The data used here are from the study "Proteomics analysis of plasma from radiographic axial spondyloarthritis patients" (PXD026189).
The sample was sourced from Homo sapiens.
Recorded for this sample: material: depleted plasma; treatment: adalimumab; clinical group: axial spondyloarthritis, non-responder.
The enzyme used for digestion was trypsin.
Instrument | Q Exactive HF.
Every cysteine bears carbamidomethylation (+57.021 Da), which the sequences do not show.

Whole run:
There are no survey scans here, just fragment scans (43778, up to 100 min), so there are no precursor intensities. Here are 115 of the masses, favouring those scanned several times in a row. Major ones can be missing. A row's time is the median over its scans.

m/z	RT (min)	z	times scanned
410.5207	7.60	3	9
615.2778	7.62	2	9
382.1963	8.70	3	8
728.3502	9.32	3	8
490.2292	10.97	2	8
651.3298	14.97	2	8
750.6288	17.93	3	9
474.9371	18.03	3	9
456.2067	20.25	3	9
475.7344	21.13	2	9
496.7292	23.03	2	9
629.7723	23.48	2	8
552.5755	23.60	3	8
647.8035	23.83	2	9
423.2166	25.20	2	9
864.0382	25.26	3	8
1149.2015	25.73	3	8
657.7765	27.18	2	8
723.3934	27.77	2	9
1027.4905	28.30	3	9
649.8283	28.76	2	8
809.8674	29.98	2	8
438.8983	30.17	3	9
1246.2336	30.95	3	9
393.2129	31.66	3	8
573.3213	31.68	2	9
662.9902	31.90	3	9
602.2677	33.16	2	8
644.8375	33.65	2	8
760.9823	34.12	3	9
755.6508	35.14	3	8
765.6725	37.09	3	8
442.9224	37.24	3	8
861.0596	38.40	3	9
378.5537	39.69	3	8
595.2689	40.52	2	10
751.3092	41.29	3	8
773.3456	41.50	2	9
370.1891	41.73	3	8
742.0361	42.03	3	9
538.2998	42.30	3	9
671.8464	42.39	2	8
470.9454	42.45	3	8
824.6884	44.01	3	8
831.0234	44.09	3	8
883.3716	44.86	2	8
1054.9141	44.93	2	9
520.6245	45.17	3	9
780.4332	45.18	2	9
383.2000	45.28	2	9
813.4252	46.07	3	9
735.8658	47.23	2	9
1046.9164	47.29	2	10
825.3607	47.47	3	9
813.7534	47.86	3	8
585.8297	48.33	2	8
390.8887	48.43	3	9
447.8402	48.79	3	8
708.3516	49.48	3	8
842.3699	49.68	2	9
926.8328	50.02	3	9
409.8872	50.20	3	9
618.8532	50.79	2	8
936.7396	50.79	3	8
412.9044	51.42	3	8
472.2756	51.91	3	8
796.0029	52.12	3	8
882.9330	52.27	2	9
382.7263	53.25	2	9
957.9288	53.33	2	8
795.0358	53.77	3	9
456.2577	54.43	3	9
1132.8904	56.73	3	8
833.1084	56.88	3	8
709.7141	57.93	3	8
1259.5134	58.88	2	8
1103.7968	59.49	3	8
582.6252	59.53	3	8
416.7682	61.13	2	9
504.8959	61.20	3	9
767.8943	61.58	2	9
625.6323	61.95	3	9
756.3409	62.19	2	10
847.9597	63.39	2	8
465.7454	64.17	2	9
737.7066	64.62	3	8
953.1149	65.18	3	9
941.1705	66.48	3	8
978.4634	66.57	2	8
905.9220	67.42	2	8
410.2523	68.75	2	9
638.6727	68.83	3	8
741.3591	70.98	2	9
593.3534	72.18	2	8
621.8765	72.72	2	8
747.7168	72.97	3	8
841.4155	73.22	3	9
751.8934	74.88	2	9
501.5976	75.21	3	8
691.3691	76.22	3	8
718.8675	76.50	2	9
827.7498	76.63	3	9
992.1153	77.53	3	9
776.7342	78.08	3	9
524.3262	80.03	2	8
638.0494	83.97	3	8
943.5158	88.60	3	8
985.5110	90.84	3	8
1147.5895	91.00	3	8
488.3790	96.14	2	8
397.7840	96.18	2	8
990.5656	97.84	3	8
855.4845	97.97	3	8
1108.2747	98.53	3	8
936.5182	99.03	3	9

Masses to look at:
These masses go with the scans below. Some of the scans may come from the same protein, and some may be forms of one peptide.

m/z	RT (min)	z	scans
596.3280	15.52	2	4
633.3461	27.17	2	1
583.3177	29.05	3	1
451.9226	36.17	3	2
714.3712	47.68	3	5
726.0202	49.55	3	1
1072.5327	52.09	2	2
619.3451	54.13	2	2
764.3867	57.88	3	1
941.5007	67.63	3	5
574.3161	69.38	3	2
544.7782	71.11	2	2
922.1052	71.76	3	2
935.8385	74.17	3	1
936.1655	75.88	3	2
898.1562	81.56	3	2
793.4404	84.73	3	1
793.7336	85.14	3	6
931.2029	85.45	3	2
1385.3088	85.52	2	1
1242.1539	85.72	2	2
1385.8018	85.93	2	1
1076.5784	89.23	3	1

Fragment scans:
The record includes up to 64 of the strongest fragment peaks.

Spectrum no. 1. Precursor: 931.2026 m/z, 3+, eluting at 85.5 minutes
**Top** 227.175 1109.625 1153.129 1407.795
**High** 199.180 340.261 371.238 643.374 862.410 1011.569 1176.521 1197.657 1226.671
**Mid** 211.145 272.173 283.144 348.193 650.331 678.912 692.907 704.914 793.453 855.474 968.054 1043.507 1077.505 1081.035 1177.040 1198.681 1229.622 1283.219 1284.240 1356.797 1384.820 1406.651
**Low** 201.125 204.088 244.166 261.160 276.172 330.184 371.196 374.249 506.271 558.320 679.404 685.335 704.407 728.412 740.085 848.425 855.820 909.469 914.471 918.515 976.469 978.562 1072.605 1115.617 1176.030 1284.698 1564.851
Possible peptides: unknown

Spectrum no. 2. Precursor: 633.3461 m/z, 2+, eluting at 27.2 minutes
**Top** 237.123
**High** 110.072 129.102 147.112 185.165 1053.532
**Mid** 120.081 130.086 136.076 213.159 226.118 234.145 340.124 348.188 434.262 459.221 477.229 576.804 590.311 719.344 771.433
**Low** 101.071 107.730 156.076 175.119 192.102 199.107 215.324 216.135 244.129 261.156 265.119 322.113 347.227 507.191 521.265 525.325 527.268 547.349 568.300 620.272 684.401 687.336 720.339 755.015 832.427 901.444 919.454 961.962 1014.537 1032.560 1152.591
Possible peptides:
1. LVN[-17.0265]GQSHISLSK 0.40
2. LVNGQ[-17.0265]SHISLSK 0.30
Localization is not certain.
Source protein: Complement C4-B (C4B, P0C0L5) (or a close relative), if the peptide is right
Matched peaks (top candidate): {"y1-H2O": 129.102, "a2": 185.165, "y10": 1053.532, "y1": 147.112, "H immonium": 110.072, "y2": 234.145, "y4": 434.262, "y11^2": 576.804, "y1-NH3": 130.086, "b7": 719.344, "y7": 771.433, "b2": 213.159, "y10^2": 527.268, "Q immonium": 101.071, "y11": 1152.591, "y6": 684.401, "y3": 347.227, "b8": 832.427, "y5": 547.349, "b9": 919.454, "b9-H2O": 901.444, "b10-H2O": 1014.537, "y2-H2O": 216.135}

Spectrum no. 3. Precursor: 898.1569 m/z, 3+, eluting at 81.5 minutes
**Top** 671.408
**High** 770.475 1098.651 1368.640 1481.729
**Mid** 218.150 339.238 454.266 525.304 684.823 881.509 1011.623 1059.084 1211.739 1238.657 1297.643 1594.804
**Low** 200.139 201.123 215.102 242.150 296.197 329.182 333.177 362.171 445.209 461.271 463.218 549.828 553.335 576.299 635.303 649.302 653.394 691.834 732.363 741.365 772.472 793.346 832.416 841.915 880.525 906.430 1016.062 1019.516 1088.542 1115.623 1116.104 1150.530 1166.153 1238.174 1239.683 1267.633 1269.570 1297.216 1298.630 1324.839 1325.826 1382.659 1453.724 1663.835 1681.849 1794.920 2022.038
Possible peptides:
1. VDFTLSSERDFALLSLQVPLKDAK 0.99
Source protein: Complement C4-B (C4B, P0C0L5) (or a close relative)
Matched peaks: {"y6": 671.408, "y10": 1098.651, "b12": 1368.640, "y7": 770.475, "b13": 1481.729, "y8-NH3": 881.509, "y2": 218.150, "y9": 1011.623, "y11": 1211.739, "y19^2": 1059.084, "b14": 1594.804, "b12^2": 684.823, "internal-PLK": 339.238, "internal-PLKDA": 525.304, "internal-PLKD": 454.266, "y3": 333.177, "y21^2": 1166.153, "y4": 461.271, "b13^2": 741.365, "b22^2": 1238.174, "b4": 463.218, "b2": 215.102, "y8-H2O": 880.525, "internal-SLQ": 329.182, "b15-H2O^2": 832.416, "y22^2": 1239.683, "b15-H2O": 1663.835, "y20^2": 1115.623, "b4-H2O": 445.209, "b15": 1681.849, "b10": 1150.530, "y2-NH3": 201.123, "internal-LQ": 242.150, "b18": 2022.038, "b16": 1794.920, "y6-H2O": 653.394, "b7-H2O": 732.363, "b3": 362.171, "a13": 1453.724, "y2-H2O": 200.139, "b5": 576.299, "y10^2": 549.828, "b11^2": 649.302}

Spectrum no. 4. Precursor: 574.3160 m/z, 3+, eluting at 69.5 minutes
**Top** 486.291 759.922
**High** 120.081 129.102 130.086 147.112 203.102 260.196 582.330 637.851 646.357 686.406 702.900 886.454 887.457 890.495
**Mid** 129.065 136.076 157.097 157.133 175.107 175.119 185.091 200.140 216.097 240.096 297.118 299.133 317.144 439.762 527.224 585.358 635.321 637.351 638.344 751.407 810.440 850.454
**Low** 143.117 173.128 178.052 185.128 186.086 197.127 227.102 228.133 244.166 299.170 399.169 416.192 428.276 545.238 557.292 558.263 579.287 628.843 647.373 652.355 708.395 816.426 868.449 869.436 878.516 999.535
Possible peptides:
1. TTNIQGIN[+0.9840]LLFSSRR 0.95
Source protein: Complement C4-B (C4B, P0C0L5) (or a close relative)
Matched peaks: {"y13^2": 759.922, "y11^2": 646.357, "y10^2": 582.330, "y12^2": 702.900, "y11-NH3^2": 637.851, "F immonium": 120.081, "b2": 203.102, "a2": 175.107, "y1": 175.119, "y7^2": 439.762, "y11-H2O^2": 637.351, "internal-NI-CO": 200.140, "y13-NH3^2": 751.407, "b3": 317.144, "b2-H2O": 185.091, "b3-H2O": 299.133, "y14^2": 810.440, "internal-TN": 216.097, "y5-NH3": 635.321, "y7": 878.516, "internal-IQG": 299.170, "internal-NI": 228.133, "internal-QG": 186.086, "y5": 652.355}

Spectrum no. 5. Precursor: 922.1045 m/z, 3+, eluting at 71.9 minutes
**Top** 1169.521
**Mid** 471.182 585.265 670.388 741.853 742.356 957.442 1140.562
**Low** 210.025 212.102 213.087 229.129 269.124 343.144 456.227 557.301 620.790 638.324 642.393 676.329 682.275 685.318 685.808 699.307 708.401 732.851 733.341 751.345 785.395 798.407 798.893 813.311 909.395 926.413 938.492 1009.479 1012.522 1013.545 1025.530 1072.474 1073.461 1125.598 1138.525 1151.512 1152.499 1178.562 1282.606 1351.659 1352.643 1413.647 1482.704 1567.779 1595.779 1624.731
Possible peptides:
1. GRTLEIPGNSDPNMIPDGDFNSYVR 0.99
Source protein: Complement C4-B (C4B, P0C0L5) (or a close relative)
Matched peaks: {"y10": 1169.521, "b6": 670.388, "b11": 1140.562, "y8": 957.442, "y10^2": 585.265, "internal-PGNSD": 471.182, "b14^2+i": 742.356, "b14^2": 741.853, "b15": 1595.779, "b5": 557.301, "y6": 785.395, "internal-PN": 212.102, "y11": 1282.606, "b14": 1482.704, "y9": 1072.474, "internal-PNM": 343.144, "a15": 1567.779, "b13": 1351.659, "a6": 642.393, "y10-NH3": 1152.499, "b13^2": 676.329, "y14": 1624.731, "y12": 1413.647, "b14-NH3^2": 733.341, "y10-H2O": 1151.512, "internal-PGN": 269.124, "y5": 638.324, "b10": 1025.530, "internal-PNMI": 456.227, "b14-H2O^2": 732.851, "internal-DP": 213.087}

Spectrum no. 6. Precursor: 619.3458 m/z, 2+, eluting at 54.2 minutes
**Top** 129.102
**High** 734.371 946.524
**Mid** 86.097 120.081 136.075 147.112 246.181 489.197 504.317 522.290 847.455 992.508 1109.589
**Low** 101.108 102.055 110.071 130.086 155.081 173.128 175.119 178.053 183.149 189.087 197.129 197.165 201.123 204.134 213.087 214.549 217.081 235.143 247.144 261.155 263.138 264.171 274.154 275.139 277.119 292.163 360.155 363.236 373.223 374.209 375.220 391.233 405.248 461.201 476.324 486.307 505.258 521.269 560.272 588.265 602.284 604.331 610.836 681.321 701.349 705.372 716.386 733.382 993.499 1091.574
Possible peptides:
1. KYVLPN[+0.9840]FEVK 0.99
Source protein: Complement C4-B (C4B, P0C0L5) (or a close relative)
Matched peaks: {"y1-H2O": 129.102, "y6": 734.371, "y8": 946.524, "y7": 847.455, "y9": 1109.589, "F immonium": 120.081, "y2": 246.181, "y1": 147.112, "internal-PN[+0.9840]FE": 489.197, "y4": 522.290, "b4": 504.317, "Y immonium": 136.075, "L/I immonium": 86.097, "b8": 992.508, "internal-PN[+0.9840]FEV": 588.265, "b2": 292.163, "b3": 391.233, "y1-NH3": 130.086, "b3-H2O": 373.223, "a4": 476.324, "E immonium": 102.055, "b2-NH3": 275.139, "b2-H2O": 274.154, "internal-YV": 263.138, "a1": 101.108, "internal-YV-CO": 235.143, "internal-PN[+0.9840]F": 360.155, "internal-PN[+0.9840]": 213.087, "b3-NH3": 374.209, "internal-FE": 277.119, "b9": 1091.574, "a3": 363.236, "a2": 264.171, "b4-H2O": 486.307, "y3": 375.220, "parent-NH3^2": 610.836}

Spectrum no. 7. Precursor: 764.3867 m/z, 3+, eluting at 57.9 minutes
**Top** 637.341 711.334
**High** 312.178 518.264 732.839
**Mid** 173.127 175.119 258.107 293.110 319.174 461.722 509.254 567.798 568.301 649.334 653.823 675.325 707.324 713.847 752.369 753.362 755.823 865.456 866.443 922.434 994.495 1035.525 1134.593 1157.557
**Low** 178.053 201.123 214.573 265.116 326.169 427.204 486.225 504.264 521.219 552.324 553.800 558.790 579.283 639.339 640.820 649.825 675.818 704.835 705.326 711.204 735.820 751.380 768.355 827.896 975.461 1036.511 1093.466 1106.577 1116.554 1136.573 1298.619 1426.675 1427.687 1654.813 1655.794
Possible peptides:
1. EGAIHREELVYELN[+0.9840]PLDHR 0.99
Source protein: Complement C4-B (C4B, P0C0L5) (or a close relative)
Matched peaks: {"y5": 637.341, "y2": 312.178, "b9^2": 518.264, "y6": 752.369, "b10": 1134.593, "y7": 865.456, "y9": 1157.557, "b10^2+i": 568.301, "b10^2": 567.798, "y8": 994.495, "b12^2": 713.847, "b9": 1035.525, "y1": 175.119, "b11^2": 649.334, "b8^2": 461.722, "y5^2": 319.174, "b8": 922.434, "b9-H2O^2": 509.254, "b3": 258.107, "b10-H2O^2": 558.790, "b14": 1654.813, "internal-LN[+0.9840]P": 326.169, "b11-NH3^2": 640.820, "y3": 427.204, "y9^2": 579.283}

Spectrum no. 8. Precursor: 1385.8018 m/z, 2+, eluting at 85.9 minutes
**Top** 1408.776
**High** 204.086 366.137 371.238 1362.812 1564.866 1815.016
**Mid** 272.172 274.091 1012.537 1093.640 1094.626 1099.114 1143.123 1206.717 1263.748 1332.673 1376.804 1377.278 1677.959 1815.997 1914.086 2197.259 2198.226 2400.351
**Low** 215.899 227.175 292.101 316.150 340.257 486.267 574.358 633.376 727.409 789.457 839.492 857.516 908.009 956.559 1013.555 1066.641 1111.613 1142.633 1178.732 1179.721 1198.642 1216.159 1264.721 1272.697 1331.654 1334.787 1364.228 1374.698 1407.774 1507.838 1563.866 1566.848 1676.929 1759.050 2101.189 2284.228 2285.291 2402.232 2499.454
Possible peptides:
1. LLLFSPSVVHLGVPLSVGVQ[+0.9840]LQDVPR 0.90
Source protein: Complement C4-B (C4B, P0C0L5) (or a close relative)
Matched peaks: {"y13": 1408.776, "y15": 1564.866, "b13": 1362.812, "y17": 1815.016, "y3": 371.238, "b11": 1206.717, "y16": 1677.959, "y18": 1914.086, "b10": 1093.640, "b23": 2400.351, "y9": 1012.537, "y21": 2197.259, "b12": 1263.748, "parent-NH3^2": 1377.278, "y21^2": 1099.114, "y2": 272.172, "parent-H2O^2": 1376.804, "y14": 1507.838, "b2": 227.175, "y11": 1198.642, "b22": 2285.291, "y23^2": 1216.159, "b24": 2499.454, "y17^2": 908.009, "y22": 2284.228, "b3": 340.257, "y16^2": 839.492, "y6": 727.409, "y4": 486.267, "y10": 1111.613, "a11": 1178.732, "y24^2": 1272.697, "b8": 857.516, "b5": 574.358, "b17": 1759.050, "y22^2": 1142.633}

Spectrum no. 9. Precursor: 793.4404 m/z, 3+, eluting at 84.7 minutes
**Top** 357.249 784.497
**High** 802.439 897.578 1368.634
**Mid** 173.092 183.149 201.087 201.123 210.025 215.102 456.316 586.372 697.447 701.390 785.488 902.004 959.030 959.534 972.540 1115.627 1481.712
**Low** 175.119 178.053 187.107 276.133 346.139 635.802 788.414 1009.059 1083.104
Relative to scan 3, this peptide measures about 314.15 Da lighter. The peaks in common include that scan's b2, b12 and b13. Shifted by that mass, divided by the ion's charge: scan 3's y6 to 357.249 (y3 here), y7 to 456.316 (y4 here), y10 to 784.497 (y7 here), y11 to 897.578 (y8 here), y19^2 to 902.004 (y16^2 here).
Possible peptides:
1. VDFTLSSERDFALLSLQVPLK 0.90
Source protein: Complement C4-B (C4B, P0C0L5) (or a close relative)
Matched peaks: {"y3": 357.249, "y7": 784.497, "y8": 897.578, "b12": 1368.634, "b2": 215.102, "y16^2": 902.004, "b13": 1481.712, "internal-LS": 201.123, "y4": 456.316, "y18^2": 1009.059, "a2": 187.107}

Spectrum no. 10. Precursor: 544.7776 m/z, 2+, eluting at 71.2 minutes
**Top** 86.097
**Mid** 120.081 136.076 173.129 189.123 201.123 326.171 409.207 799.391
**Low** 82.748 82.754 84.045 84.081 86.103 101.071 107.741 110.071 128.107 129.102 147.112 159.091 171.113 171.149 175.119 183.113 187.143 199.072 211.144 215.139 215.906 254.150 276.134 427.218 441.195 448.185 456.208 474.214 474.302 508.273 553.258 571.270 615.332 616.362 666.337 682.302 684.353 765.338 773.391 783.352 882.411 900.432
Possible peptides:
1. VTASDPLDTLG 0.99
Source protein: Complement C4-B (C4B, P0C0L5) (or a close relative)
Matched peaks: {"L/I immonium": 86.097, "b2": 201.123, "y2": 189.123, "internal-DPL": 326.171, "a2": 173.129, "b8": 799.391, "b9-H2O": 882.411, "b5": 474.214, "internal-TL-CO": 187.143, "internal-PLDT": 427.218, "b2-H2O": 183.113, "internal-TL": 215.139, "b9": 900.432, "b6": 571.270, "b5-H2O": 456.208, "internal-DPLD": 441.195, "b3-H2O": 254.150, "internal-PL": 211.144, "b7": 684.353, "y6": 615.332, "b6-H2O": 553.258, "b7-H2O": 666.337, "y2-H2O": 171.113}

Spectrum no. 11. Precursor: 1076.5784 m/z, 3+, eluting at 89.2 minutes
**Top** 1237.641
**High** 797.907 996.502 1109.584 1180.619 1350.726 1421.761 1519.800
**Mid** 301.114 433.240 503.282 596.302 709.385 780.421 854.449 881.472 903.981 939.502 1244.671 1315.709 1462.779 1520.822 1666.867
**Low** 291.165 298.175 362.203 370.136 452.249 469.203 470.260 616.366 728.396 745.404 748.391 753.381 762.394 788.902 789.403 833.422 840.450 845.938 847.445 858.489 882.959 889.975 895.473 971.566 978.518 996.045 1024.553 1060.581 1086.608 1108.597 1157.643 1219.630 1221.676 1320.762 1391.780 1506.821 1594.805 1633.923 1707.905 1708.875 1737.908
Possible peptides:
1. NGESVKLHLETDSLALVALGALDTALYAAGSK 0.99
Source protein: Complement C4-B (C4B, P0C0L5) (or a close relative)
Matched peaks: {"y13": 1237.641, "y10": 996.502, "b15^2": 797.907, "y11": 1109.584, "y15": 1421.761, "y14": 1350.726, "y12": 1180.619, "b16^2": 854.449, "b18^2": 939.502, "b17^2": 903.981, "y6": 596.302, "y9": 881.472, "y16": 1520.822, "y5": 433.240, "b3": 301.114, "y7": 709.385, "y8": 780.421, "y4": 362.203, "b5-H2O": 469.203, "b20^2": 1024.553, "y3": 291.165, "b14^2": 762.394, "b15-H2O^2+i": 789.403, "b19^2": 996.045, "b14-H2O^2": 753.381, "y13-H2O": 1219.630, "b15": 1594.805, "b17-NH3^2": 895.473, "b15-H2O^2": 788.902, "b16-NH3^2": 845.938, "y17": 1633.923, "b8-H2O": 847.445, "b7": 728.396, "b4-H2O": 370.136}
Apparently also in the isolation window: TTLTAFGFASADLIEIGLEGK (2+), giving y5 503.282, y6 616.366, y7 745.404, y8 858.489, y10 1086.608, y11 1157.643, y12 1244.671, y13 1315.709, y14 1462.779, y15 1519.800, y16 1666.867, b17 1708.875, y17 1737.908

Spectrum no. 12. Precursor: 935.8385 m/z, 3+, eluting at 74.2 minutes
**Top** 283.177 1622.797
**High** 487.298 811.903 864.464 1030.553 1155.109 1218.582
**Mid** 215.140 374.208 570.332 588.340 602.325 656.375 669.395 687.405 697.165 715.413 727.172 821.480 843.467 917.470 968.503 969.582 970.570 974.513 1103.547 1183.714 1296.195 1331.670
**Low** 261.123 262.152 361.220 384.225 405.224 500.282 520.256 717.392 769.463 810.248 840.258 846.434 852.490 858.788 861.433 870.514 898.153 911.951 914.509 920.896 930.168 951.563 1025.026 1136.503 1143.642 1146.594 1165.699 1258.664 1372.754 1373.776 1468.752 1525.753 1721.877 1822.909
Possible peptides:
1. ITPGKPYILTVPGHLDEMQLDIQAR 0.99
Source protein: Complement C4-B (C4B, P0C0L5) (or a close relative)
Matched peaks: {"internal-PGK": 283.177, "y14": 1622.797, "y20^2": 1155.109, "y14^2": 811.903, "y10": 1218.582, "y23^3": 864.464, "y4": 487.298, "y11": 1331.670, "b13^2": 669.395, "y23^2": 1296.195, "y3": 374.208, "y9": 1103.547, "b2": 215.140, "y8": 974.513, "y5": 602.325, "internal-PYILT": 588.340, "y7": 843.467, "internal-PGKPYI": 656.375, "internal-PYILTV": 687.405, "b11": 1183.714, "y6": 715.413, "y17^2": 968.503, "internal-PY": 261.123, "y16": 1822.909, "b8": 870.514, "internal-TPGK": 384.225, "parent-NH3^3": 930.168, "y15": 1721.877, "y13": 1525.753, "y16^2": 911.951, "y20-NH3^2": 1146.594, "b11-H2O": 1165.699, "y15^2": 861.433, "internal-PGHLD": 520.256, "y18^2": 1025.026, "internal-PGHL": 405.224, "b8-H2O": 852.490}

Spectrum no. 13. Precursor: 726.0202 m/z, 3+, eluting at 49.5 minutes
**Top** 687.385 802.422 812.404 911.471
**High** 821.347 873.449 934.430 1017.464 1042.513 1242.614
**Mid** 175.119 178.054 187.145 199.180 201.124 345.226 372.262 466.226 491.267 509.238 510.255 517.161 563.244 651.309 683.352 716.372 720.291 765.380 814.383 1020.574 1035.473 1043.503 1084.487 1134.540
Possible peptides:
1. M[+31.9898]RPSTDTITVMVENSHGLR 0.70
Source protein: Complement C4-B (C4B, P0C0L5) (or a close relative), if the peptide is right
Matched peaks: {"y8": 911.471, "y7": 812.404, "y9": 1042.513, "b7": 821.347, "b9-H2O": 1017.464, "b8": 934.430, "y11": 1242.614, "b9": 1035.473, "b10": 1134.540, "y1": 175.119, "internal-TV": 201.124, "b9-H2O^2": 509.238, "y6": 683.352, "b6": 720.291, "y3": 345.226}

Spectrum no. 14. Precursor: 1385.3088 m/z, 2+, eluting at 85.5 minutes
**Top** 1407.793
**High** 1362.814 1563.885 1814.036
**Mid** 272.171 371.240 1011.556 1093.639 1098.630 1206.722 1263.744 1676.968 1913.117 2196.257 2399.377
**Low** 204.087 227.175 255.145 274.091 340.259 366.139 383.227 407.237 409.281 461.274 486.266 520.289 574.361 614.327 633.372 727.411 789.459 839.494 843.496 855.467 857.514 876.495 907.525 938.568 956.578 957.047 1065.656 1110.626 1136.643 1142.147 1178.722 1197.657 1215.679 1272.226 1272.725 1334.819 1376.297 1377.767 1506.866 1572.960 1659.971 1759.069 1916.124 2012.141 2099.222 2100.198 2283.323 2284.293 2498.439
Compared with scan 8, the neutral mass is about 0.99 Da lighter. The peaks in common include that scan's b11, b12, b13, b17, y2, y3, y4 and y6. Shifted by that mass: scan 8's b23 to 2399.377, b24 to 2498.439, y9 to 1011.556, y10 to 1110.626, y11 to 1197.657.
Possible peptides:
1. LLLFSPSVVHLGVPLSVGVQLQDVPR 0.99
Source protein: Complement C4-B (C4B, P0C0L5) (or a close relative)
Matched peaks: {"y13": 1407.793, "y15": 1563.885, "b13": 1362.814, "y17": 1814.036, "b11": 1206.722, "y16": 1676.968, "y3": 371.240, "b10": 1093.639, "y18": 1913.117, "b12": 1263.744, "y21^2": 1098.630, "y9": 1011.556, "y2": 272.171, "y21": 2196.257, "b23": 2399.377, "y11": 1197.657, "parent-H2O^2": 1376.297, "y24^2+i": 1272.725, "a13": 1334.819, "y14": 1506.866, "b3": 340.259, "b2": 227.175, "y22^2": 1142.147, "b9": 956.578, "a11": 1178.722, "y7": 855.467, "y17^2": 907.525, "b8": 857.514, "y24^2": 1272.226, "y10": 1110.626, "b5": 574.361, "b8-H2O": 839.494, "y23^2": 1215.679, "b24": 2498.439, "b17": 1759.069, "internal-LLFS": 461.274, "b15": 1572.960, "y5": 614.327, "internal-PSVVH": 520.289, "y6": 727.411, "internal-PSVVHL": 633.372, "internal-VHLG": 407.237, "b9-H2O": 938.568, "y4": 486.266, "y18^2": 957.047, "internal-PSVV": 383.227, "y2-NH3": 255.145, "y19": 2012.141, "b16": 1659.971}

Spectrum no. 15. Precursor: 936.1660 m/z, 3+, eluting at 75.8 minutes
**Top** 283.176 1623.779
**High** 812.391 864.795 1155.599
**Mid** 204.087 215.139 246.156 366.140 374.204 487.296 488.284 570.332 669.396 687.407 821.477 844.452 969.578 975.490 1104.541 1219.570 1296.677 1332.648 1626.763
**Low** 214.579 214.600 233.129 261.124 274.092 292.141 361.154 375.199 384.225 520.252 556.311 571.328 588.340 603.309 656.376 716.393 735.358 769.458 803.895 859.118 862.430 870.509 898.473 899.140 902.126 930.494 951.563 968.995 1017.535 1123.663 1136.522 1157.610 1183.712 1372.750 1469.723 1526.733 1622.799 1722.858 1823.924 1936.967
Relative to scan 12, this peptide measures about 0.98 Da heavier. Shared peaks include that scan's b2, b8, b11 and b13^2. Shifted by that mass: scan 12's y3 to 375.199, y4 to 488.284, y5 to 603.309, y6 to 716.393, y7 to 844.452.
Possible peptides:
1. ITPGKPYILTVPGHLDEMQLDIQ[+0.9840]AR 0.99
Source protein: Complement C4-B (C4B, P0C0L5) (or a close relative)
Matched peaks: {"internal-PGK": 283.176, "y14": 1623.779, "y20^2": 1155.599, "y14^2": 812.391, "y11": 1332.648, "y10": 1219.570, "y4": 488.284, "b13^2": 669.396, "b2": 215.139, "y23^2": 1296.677, "y8": 975.490, "y9": 1104.541, "y2": 246.156, "internal-PYILTV": 687.407, "y7": 844.452, "y17^2": 968.995, "internal-PGKPYI": 656.376, "b8": 870.509, "y12^2": 735.358, "internal-PY": 261.124, "internal-TPGK": 384.225, "internal-PYILT": 588.340, "b11": 1183.712, "y5": 603.309, "y3": 375.199, "internal-PY-CO": 233.129, "y6": 716.393, "y13": 1526.733, "internal-PGHLD": 520.252, "y12": 1469.723, "y15": 1722.858, "parent-NH3^3": 930.494, "y17": 1936.967, "internal-PGH": 292.141, "y24^3": 898.473}

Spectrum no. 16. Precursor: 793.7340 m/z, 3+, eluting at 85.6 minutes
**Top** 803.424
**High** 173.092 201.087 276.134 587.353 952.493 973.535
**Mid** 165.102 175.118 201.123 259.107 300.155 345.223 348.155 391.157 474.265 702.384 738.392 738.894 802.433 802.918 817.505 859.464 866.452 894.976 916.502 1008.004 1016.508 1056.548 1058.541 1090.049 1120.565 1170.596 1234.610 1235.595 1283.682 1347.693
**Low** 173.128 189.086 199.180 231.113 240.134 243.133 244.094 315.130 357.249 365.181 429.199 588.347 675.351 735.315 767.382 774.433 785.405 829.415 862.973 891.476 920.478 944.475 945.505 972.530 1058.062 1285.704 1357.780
Possible peptides:
1. AEFQDALEKLNM[+15.9949]GITDLQ[+0.9840]GLR 0.99
Source protein: Complement C4-B (C4B, P0C0L5) (or a close relative)
Matched peaks: {"y7": 803.424, "b2": 201.087, "y9": 973.535, "internal-FQ": 276.134, "y17^2": 952.493, "y5": 587.353, "a2": 173.092, "y6": 702.384, "y3": 345.223, "y11": 1234.610, "y15^2": 859.464, "y12": 1347.693, "y16^2": 894.976, "b3": 348.155, "y18-NH3^2": 1008.004, "y1": 175.118, "y13^2+i": 738.894, "y8": 916.502, "y13^2": 738.392, "y4": 474.265, "y19^2": 1090.049, "y10": 1120.565, "y18^2": 1016.508, "internal-DAL": 300.155, "y14^2": 802.918, "y19-CH4SO^2": 1058.062, "y16-CH4SO^2": 862.973, "b17-H2O^2": 944.475, "internal-QD": 244.094, "internal-LE": 243.133, "y7-H2O": 785.405, "internal-QDA": 315.130, "internal-DALE": 429.199}

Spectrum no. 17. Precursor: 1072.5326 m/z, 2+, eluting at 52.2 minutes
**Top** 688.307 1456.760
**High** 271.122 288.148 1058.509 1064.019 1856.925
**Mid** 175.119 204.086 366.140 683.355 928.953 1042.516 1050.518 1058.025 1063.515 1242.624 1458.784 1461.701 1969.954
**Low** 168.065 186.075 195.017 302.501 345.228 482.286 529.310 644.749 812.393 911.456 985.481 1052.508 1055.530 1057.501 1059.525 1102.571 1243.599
Possible peptides:
1. MRPSTDTITVMVENSHGLR 0.99
Source protein: Complement C4-B (C4B, P0C0L5) (or a close relative)
Matched peaks: {"b6": 688.307, "y13": 1456.760, "parent-NH3^2": 1064.019, "y17": 1856.925, "b2-NH3": 271.122, "b2": 288.148, "parent-H2O^2": 1063.515, "y6": 683.355, "y9": 1042.516, "y1": 175.119, "y11": 1242.624, "b17^2": 928.953, "b13": 1461.701, "b18": 1969.954, "y4": 482.286, "y7": 812.393, "b10": 1102.571, "b18^2": 985.481, "y8": 911.456, "y3": 345.228}

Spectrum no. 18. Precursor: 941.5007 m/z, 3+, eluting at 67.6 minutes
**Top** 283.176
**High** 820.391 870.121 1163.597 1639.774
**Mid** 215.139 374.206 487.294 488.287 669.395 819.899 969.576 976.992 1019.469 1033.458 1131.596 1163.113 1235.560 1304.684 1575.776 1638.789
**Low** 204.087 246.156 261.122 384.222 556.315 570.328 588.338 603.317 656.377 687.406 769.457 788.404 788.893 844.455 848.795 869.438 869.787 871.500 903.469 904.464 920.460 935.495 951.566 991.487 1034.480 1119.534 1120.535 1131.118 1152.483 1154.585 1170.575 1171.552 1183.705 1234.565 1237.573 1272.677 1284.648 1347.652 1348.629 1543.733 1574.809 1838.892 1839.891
Compared with scan 15, the neutral mass is about 16.00 Da heavier. The peaks in common include that scan's b2, b11, b13^2, y2, y4, y5 and y7. Moved by the same mass: that scan's y8 to 991.487, y9 to 1120.535, y10 to 1235.560, y11 to 1348.629, y14 to 1639.774.
Possible peptides:
1. ITPGKPYILTVPGHLDEM[+15.9949]QLDIQ[+0.9840]AR 0.85
2. ITPGKPYILTVPGHLDEM[+15.9949]Q[+0.9840]LDIQAR 0.10
Localization is not certain.
Source protein: Complement C4-B (C4B, P0C0L5) (or a close relative)
Matched peaks (top candidate): {"internal-PGK": 283.176, "y14": 1639.774, "y20^2": 1163.597, "y23^3": 870.121, "y14^2": 820.391, "y14-CH4SO": 1575.776, "b13^2": 669.395, "y10": 1235.560, "internal-PYI": 374.206, "y23^2": 1304.684, "b2": 215.139, "internal-PYIL": 487.294, "y20-CH4SO^2": 1131.596, "y4": 488.287, "y17^2": 976.992, "b11": 1183.705, "y2": 246.156, "internal-TPGK": 384.222, "y23-CH4SO^2": 1272.677, "y11": 1348.629, "internal-PYILT": 588.338, "internal-PGKPYI": 656.377, "y9": 1120.535, "y11-CH4SO": 1284.648, "y16^2": 920.460, "internal-PYILTV": 687.406, "y16": 1839.891, "y5": 603.317, "y8": 991.487, "parent-H2O^3": 935.495, "y20-H2O^2": 1154.585, "y7": 844.455}

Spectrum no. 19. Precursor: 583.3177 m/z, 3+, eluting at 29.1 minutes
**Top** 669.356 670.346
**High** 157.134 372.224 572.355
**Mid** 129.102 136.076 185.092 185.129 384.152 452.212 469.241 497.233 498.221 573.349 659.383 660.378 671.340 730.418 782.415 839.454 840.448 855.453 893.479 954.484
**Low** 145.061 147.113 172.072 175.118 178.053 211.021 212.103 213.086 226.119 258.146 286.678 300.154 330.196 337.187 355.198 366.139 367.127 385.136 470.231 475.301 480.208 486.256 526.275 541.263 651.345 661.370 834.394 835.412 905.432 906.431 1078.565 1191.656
Possible peptides:
1. AIN[+0.9840]EKLGQYASPTAKR 0.99
Source protein: Complement C4-B (C4B, P0C0L5) (or a close relative)
Matched peaks: {"a2": 157.134, "y5": 572.355, "y6": 659.383, "y14^2": 782.415, "y7": 730.418, "b2": 185.129, "Y immonium": 136.076, "y12^2": 660.378, "b8": 855.453, "y8": 893.479, "y1": 175.118, "y10": 1078.565, "b7-H2O^2": 355.198, "y5^2": 286.678, "b3": 300.154, "y4": 475.301, "y11": 1191.656, "internal-IN[+0.9840]EK": 486.256, "y6^2": 330.196}

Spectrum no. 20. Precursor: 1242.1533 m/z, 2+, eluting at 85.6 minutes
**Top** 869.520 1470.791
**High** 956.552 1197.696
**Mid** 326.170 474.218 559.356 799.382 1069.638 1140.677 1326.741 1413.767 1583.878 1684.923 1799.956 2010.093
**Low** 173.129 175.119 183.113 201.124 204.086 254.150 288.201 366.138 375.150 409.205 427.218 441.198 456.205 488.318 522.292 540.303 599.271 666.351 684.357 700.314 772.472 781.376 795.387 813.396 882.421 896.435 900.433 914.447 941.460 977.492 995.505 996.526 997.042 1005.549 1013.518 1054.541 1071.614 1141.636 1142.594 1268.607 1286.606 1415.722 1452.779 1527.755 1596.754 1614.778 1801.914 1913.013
Compared with scan 10, this peptide measures about 1394.75 Da heavier. Recurring here: that scan's b2, b5, b7, b8 and b9. Moved by the same mass: scan 10's y2 to 1583.878 (y17 here), y6 to 2010.093 (y21 here).
Possible peptides:
1. VTASDPLDTLGSEGALSPGGVASLLR 0.99
Source protein: Complement C4-B (C4B, P0C0L5) (or a close relative)
Matched peaks: {"y9": 869.520, "y16": 1470.791, "y10": 956.552, "y13": 1197.696, "y11": 1069.638, "y17": 1583.878, "y18": 1684.923, "y15": 1413.767, "y14": 1326.741, "y19": 1799.956, "y21": 2010.093, "internal-DPL": 326.170, "y5": 559.356, "b5": 474.218, "y12": 1140.677, "b8": 799.382, "y4": 488.318, "y21^2": 1005.549, "b7": 684.357, "b10": 1013.518, "b9": 900.433, "b10-H2O": 995.505, "y1": 175.119, "b9-H2O": 882.421, "b3-H2O": 254.150, "b2": 201.124, "internal-PLDT": 427.218, "b5-H2O": 456.205, "y22-NH3^2": 1054.541, "internal-TASD": 375.150, "y2": 288.201, "y16-H2O": 1452.779, "internal-PLDTL": 540.303, "b7-H2O": 666.351, "b16": 1527.755, "b8-H2O": 781.376, "y21-NH3^2": 997.042, "y8": 772.472, "internal-DPLD": 441.198, "b17": 1614.778, "b13-H2O": 1268.607, "b13": 1286.606, "b2-H2O": 183.113, "a2": 173.129}

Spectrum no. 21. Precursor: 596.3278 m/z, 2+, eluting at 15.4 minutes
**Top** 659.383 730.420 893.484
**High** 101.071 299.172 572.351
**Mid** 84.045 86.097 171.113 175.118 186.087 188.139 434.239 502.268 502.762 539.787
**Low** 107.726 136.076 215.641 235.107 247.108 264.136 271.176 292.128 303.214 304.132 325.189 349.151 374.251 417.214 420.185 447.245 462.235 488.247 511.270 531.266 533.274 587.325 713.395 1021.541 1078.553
Relative to scan 19, this peptide measures about 556.29 Da lighter. Recurring here: scan 19's y1, y5, y6, y7 and y8. Moved by the same mass: scan 19's b8 to 299.172 (b3 here).
Possible peptides:
1. LGQYASPTAKR 0.99
Source protein: Complement C4-B (C4B, P0C0L5) (or a close relative)
Matched peaks: {"y7": 730.420, "y8": 893.484, "y6": 659.383, "y5": 572.351, "b3": 299.172, "Q immonium": 101.071, "L/I immonium": 86.097, "b2": 171.113, "y1": 175.118, "internal-GQ": 186.087, "y10^2": 539.787, "y9-NH3^2": 502.762, "a4": 434.239, "Q-NH3 immonium": 84.045, "y9-H2O^2": 502.268, "internal-QY-CO": 264.136, "a3": 271.176, "internal-GQY": 349.151, "internal-GQYA": 420.185, "b5": 533.274, "y9": 1021.541, "y8^2": 447.245, "y3": 374.251, "b4": 462.235, "parent-H2O^2": 587.325, "internal-QY": 292.128, "Y immonium": 136.076, "y7-NH3": 713.395, "internal-YA": 235.107, "y9^2": 511.270, "y2": 303.214}

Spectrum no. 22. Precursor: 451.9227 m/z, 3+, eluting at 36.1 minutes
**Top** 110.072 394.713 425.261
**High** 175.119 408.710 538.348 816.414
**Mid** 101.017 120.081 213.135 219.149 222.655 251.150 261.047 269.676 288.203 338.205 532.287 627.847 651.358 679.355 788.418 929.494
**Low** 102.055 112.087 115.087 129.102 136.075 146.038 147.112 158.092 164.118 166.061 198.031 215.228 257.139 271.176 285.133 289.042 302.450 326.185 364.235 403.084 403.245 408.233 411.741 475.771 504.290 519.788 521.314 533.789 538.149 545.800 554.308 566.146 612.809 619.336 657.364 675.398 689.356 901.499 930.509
Possible peptides:
1. VFREFHLHLR 0.99
Source protein: Complement C4-B (C4B, P0C0L5) (or a close relative)
Matched peaks: {"y3": 425.261, "H immonium": 110.072, "y4": 538.348, "y1": 175.119, "b6": 816.414, "b6^2": 408.710, "b5": 679.355, "y2": 288.203, "y9^2": 627.847, "y3^2": 213.135, "b4": 532.287, "y4^2": 269.676, "a5": 651.358, "internal-HL": 251.150, "F immonium": 120.081, "y5^2": 338.205, "b7": 929.494, "a6": 788.418, "a2": 219.149, "a4": 504.290, "y5": 675.398, "y3-NH3": 408.233, "a7": 901.499, "y8^2": 554.308, "b3": 403.245, "y9-NH3^2": 619.336, "y6^2": 411.741, "internal-LHL": 364.235, "y4-NH3": 521.314, "R-NH3 immonium": 112.087, "y1-NH3": 158.092, "internal-FH": 285.133, "y8-NH3^2": 545.800, "internal-FH-CO": 257.139, "E immonium": 102.055, "y2-NH3": 271.176}

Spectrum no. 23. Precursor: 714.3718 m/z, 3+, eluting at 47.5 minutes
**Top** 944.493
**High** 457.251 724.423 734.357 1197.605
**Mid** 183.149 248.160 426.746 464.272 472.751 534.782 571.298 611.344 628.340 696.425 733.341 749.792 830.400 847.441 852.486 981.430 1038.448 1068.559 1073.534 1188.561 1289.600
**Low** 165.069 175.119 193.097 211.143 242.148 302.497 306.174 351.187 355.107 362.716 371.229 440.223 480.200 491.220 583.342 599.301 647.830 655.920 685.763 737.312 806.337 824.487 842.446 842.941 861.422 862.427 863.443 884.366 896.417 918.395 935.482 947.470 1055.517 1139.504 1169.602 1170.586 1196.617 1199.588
Possible peptides:
1. RGHLFLQTDQ[+0.9840]PIYNPGQR 0.99
Source protein: Complement C4-B (C4B, P0C0L5) (or a close relative)
Matched peaks: {"y8": 944.493, "y6": 734.357, "y4": 457.251, "b6": 724.423, "b10": 1197.605, "y5": 571.298, "b9": 1068.559, "b5": 611.344, "b9^2": 534.782, "b4": 464.272, "internal-PI-CO": 183.149, "y7": 847.441, "b7": 852.486, "y8^2": 472.751, "b7^2": 426.746, "y10": 1188.561, "y11": 1289.600, "y9": 1073.534, "a6": 696.425, "b5^2": 306.174, "internal-PI": 211.143, "y1": 175.119, "y4-NH3": 440.223, "b11^2": 647.830, "b10^2": 599.301, "b3": 351.187, "b6^2": 362.716, "a10": 1169.602, "internal-LQ": 242.148, "a7": 824.487, "a5": 583.342}

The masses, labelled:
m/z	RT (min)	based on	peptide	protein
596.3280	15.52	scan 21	LGQYASPTAKR	C4B (or a close relative)
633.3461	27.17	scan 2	LVN[-17.0265]GQSHISLSK (only a guess)	C4B (or a close relative), if the peptide is right
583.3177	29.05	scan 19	AIN[+0.9840]EKLGQYASPTAKR	C4B (or a close relative)
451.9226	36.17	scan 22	VFREFHLHLR	C4B (or a close relative)
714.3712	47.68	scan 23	RGHLFLQTDQ[+0.9840]PIYNPGQR	C4B (or a close relative)
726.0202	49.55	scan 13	M[+31.9898]RPSTDTITVMVENSHGLR (uncertain)	C4B (or a close relative), if the peptide is right
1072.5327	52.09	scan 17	MRPSTDTITVMVENSHGLR	C4B (or a close relative)
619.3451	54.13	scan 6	KYVLPN[+0.9840]FEVK	C4B (or a close relative)
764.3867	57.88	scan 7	EGAIHREELVYELN[+0.9840]PLDHR	C4B (or a close relative)
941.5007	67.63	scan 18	ITPGKPYILTVPGHLDEM[+15.9949]QLDIQ[+0.9840]AR (site uncertain)	C4B (or a close relative)
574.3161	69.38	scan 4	TTNIQGIN[+0.9840]LLFSSRR	C4B (or a close relative)
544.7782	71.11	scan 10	VTASDPLDTLG	C4B (or a close relative)
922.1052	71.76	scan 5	GRTLEIPGNSDPNMIPDGDFNSYVR	C4B (or a close relative)
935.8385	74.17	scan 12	ITPGKPYILTVPGHLDEMQLDIQAR	C4B (or a close relative)
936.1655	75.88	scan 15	ITPGKPYILTVPGHLDEMQLDIQ[+0.9840]AR	C4B (or a close relative)
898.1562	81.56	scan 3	VDFTLSSERDFALLSLQVPLKDAK	C4B (or a close relative)
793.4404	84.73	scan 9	VDFTLSSERDFALLSLQVPLK	C4B (or a close relative)
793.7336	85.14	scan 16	AEFQDALEKLNM[+15.9949]GITDLQ[+0.9840]GLR	C4B (or a close relative)
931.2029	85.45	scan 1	unlabelled	-
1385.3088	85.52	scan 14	LLLFSPSVVHLGVPLSVGVQLQDVPR	C4B (or a close relative)
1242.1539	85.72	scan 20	VTASDPLDTLGSEGALSPGGVASLLR	C4B (or a close relative)
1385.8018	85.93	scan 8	LLLFSPSVVHLGVPLSVGVQ[+0.9840]LQDVPR	C4B (or a close relative)
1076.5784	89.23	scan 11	NGESVKLHLETDSLALVALGALDTALYAAGSK	C4B (or a close relative)

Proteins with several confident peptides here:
- Scans 3, 4, 5, 6, 7, 8, 9, 10, 11, 12, 14, 15, 16, 17, 18, 19, 20, 21, 22 and 23: 17 peptides of Complement C4-B (C4B, P0C0L5). These scans cover residues 23-48, 72-95, 124-155, 167-185, 235-269, 317-337, 583-614, 686-701, 829-838 and 936-1005 of its 1744 residues. Each could also come from a close relative. Scans 2 and 13 may belong here too.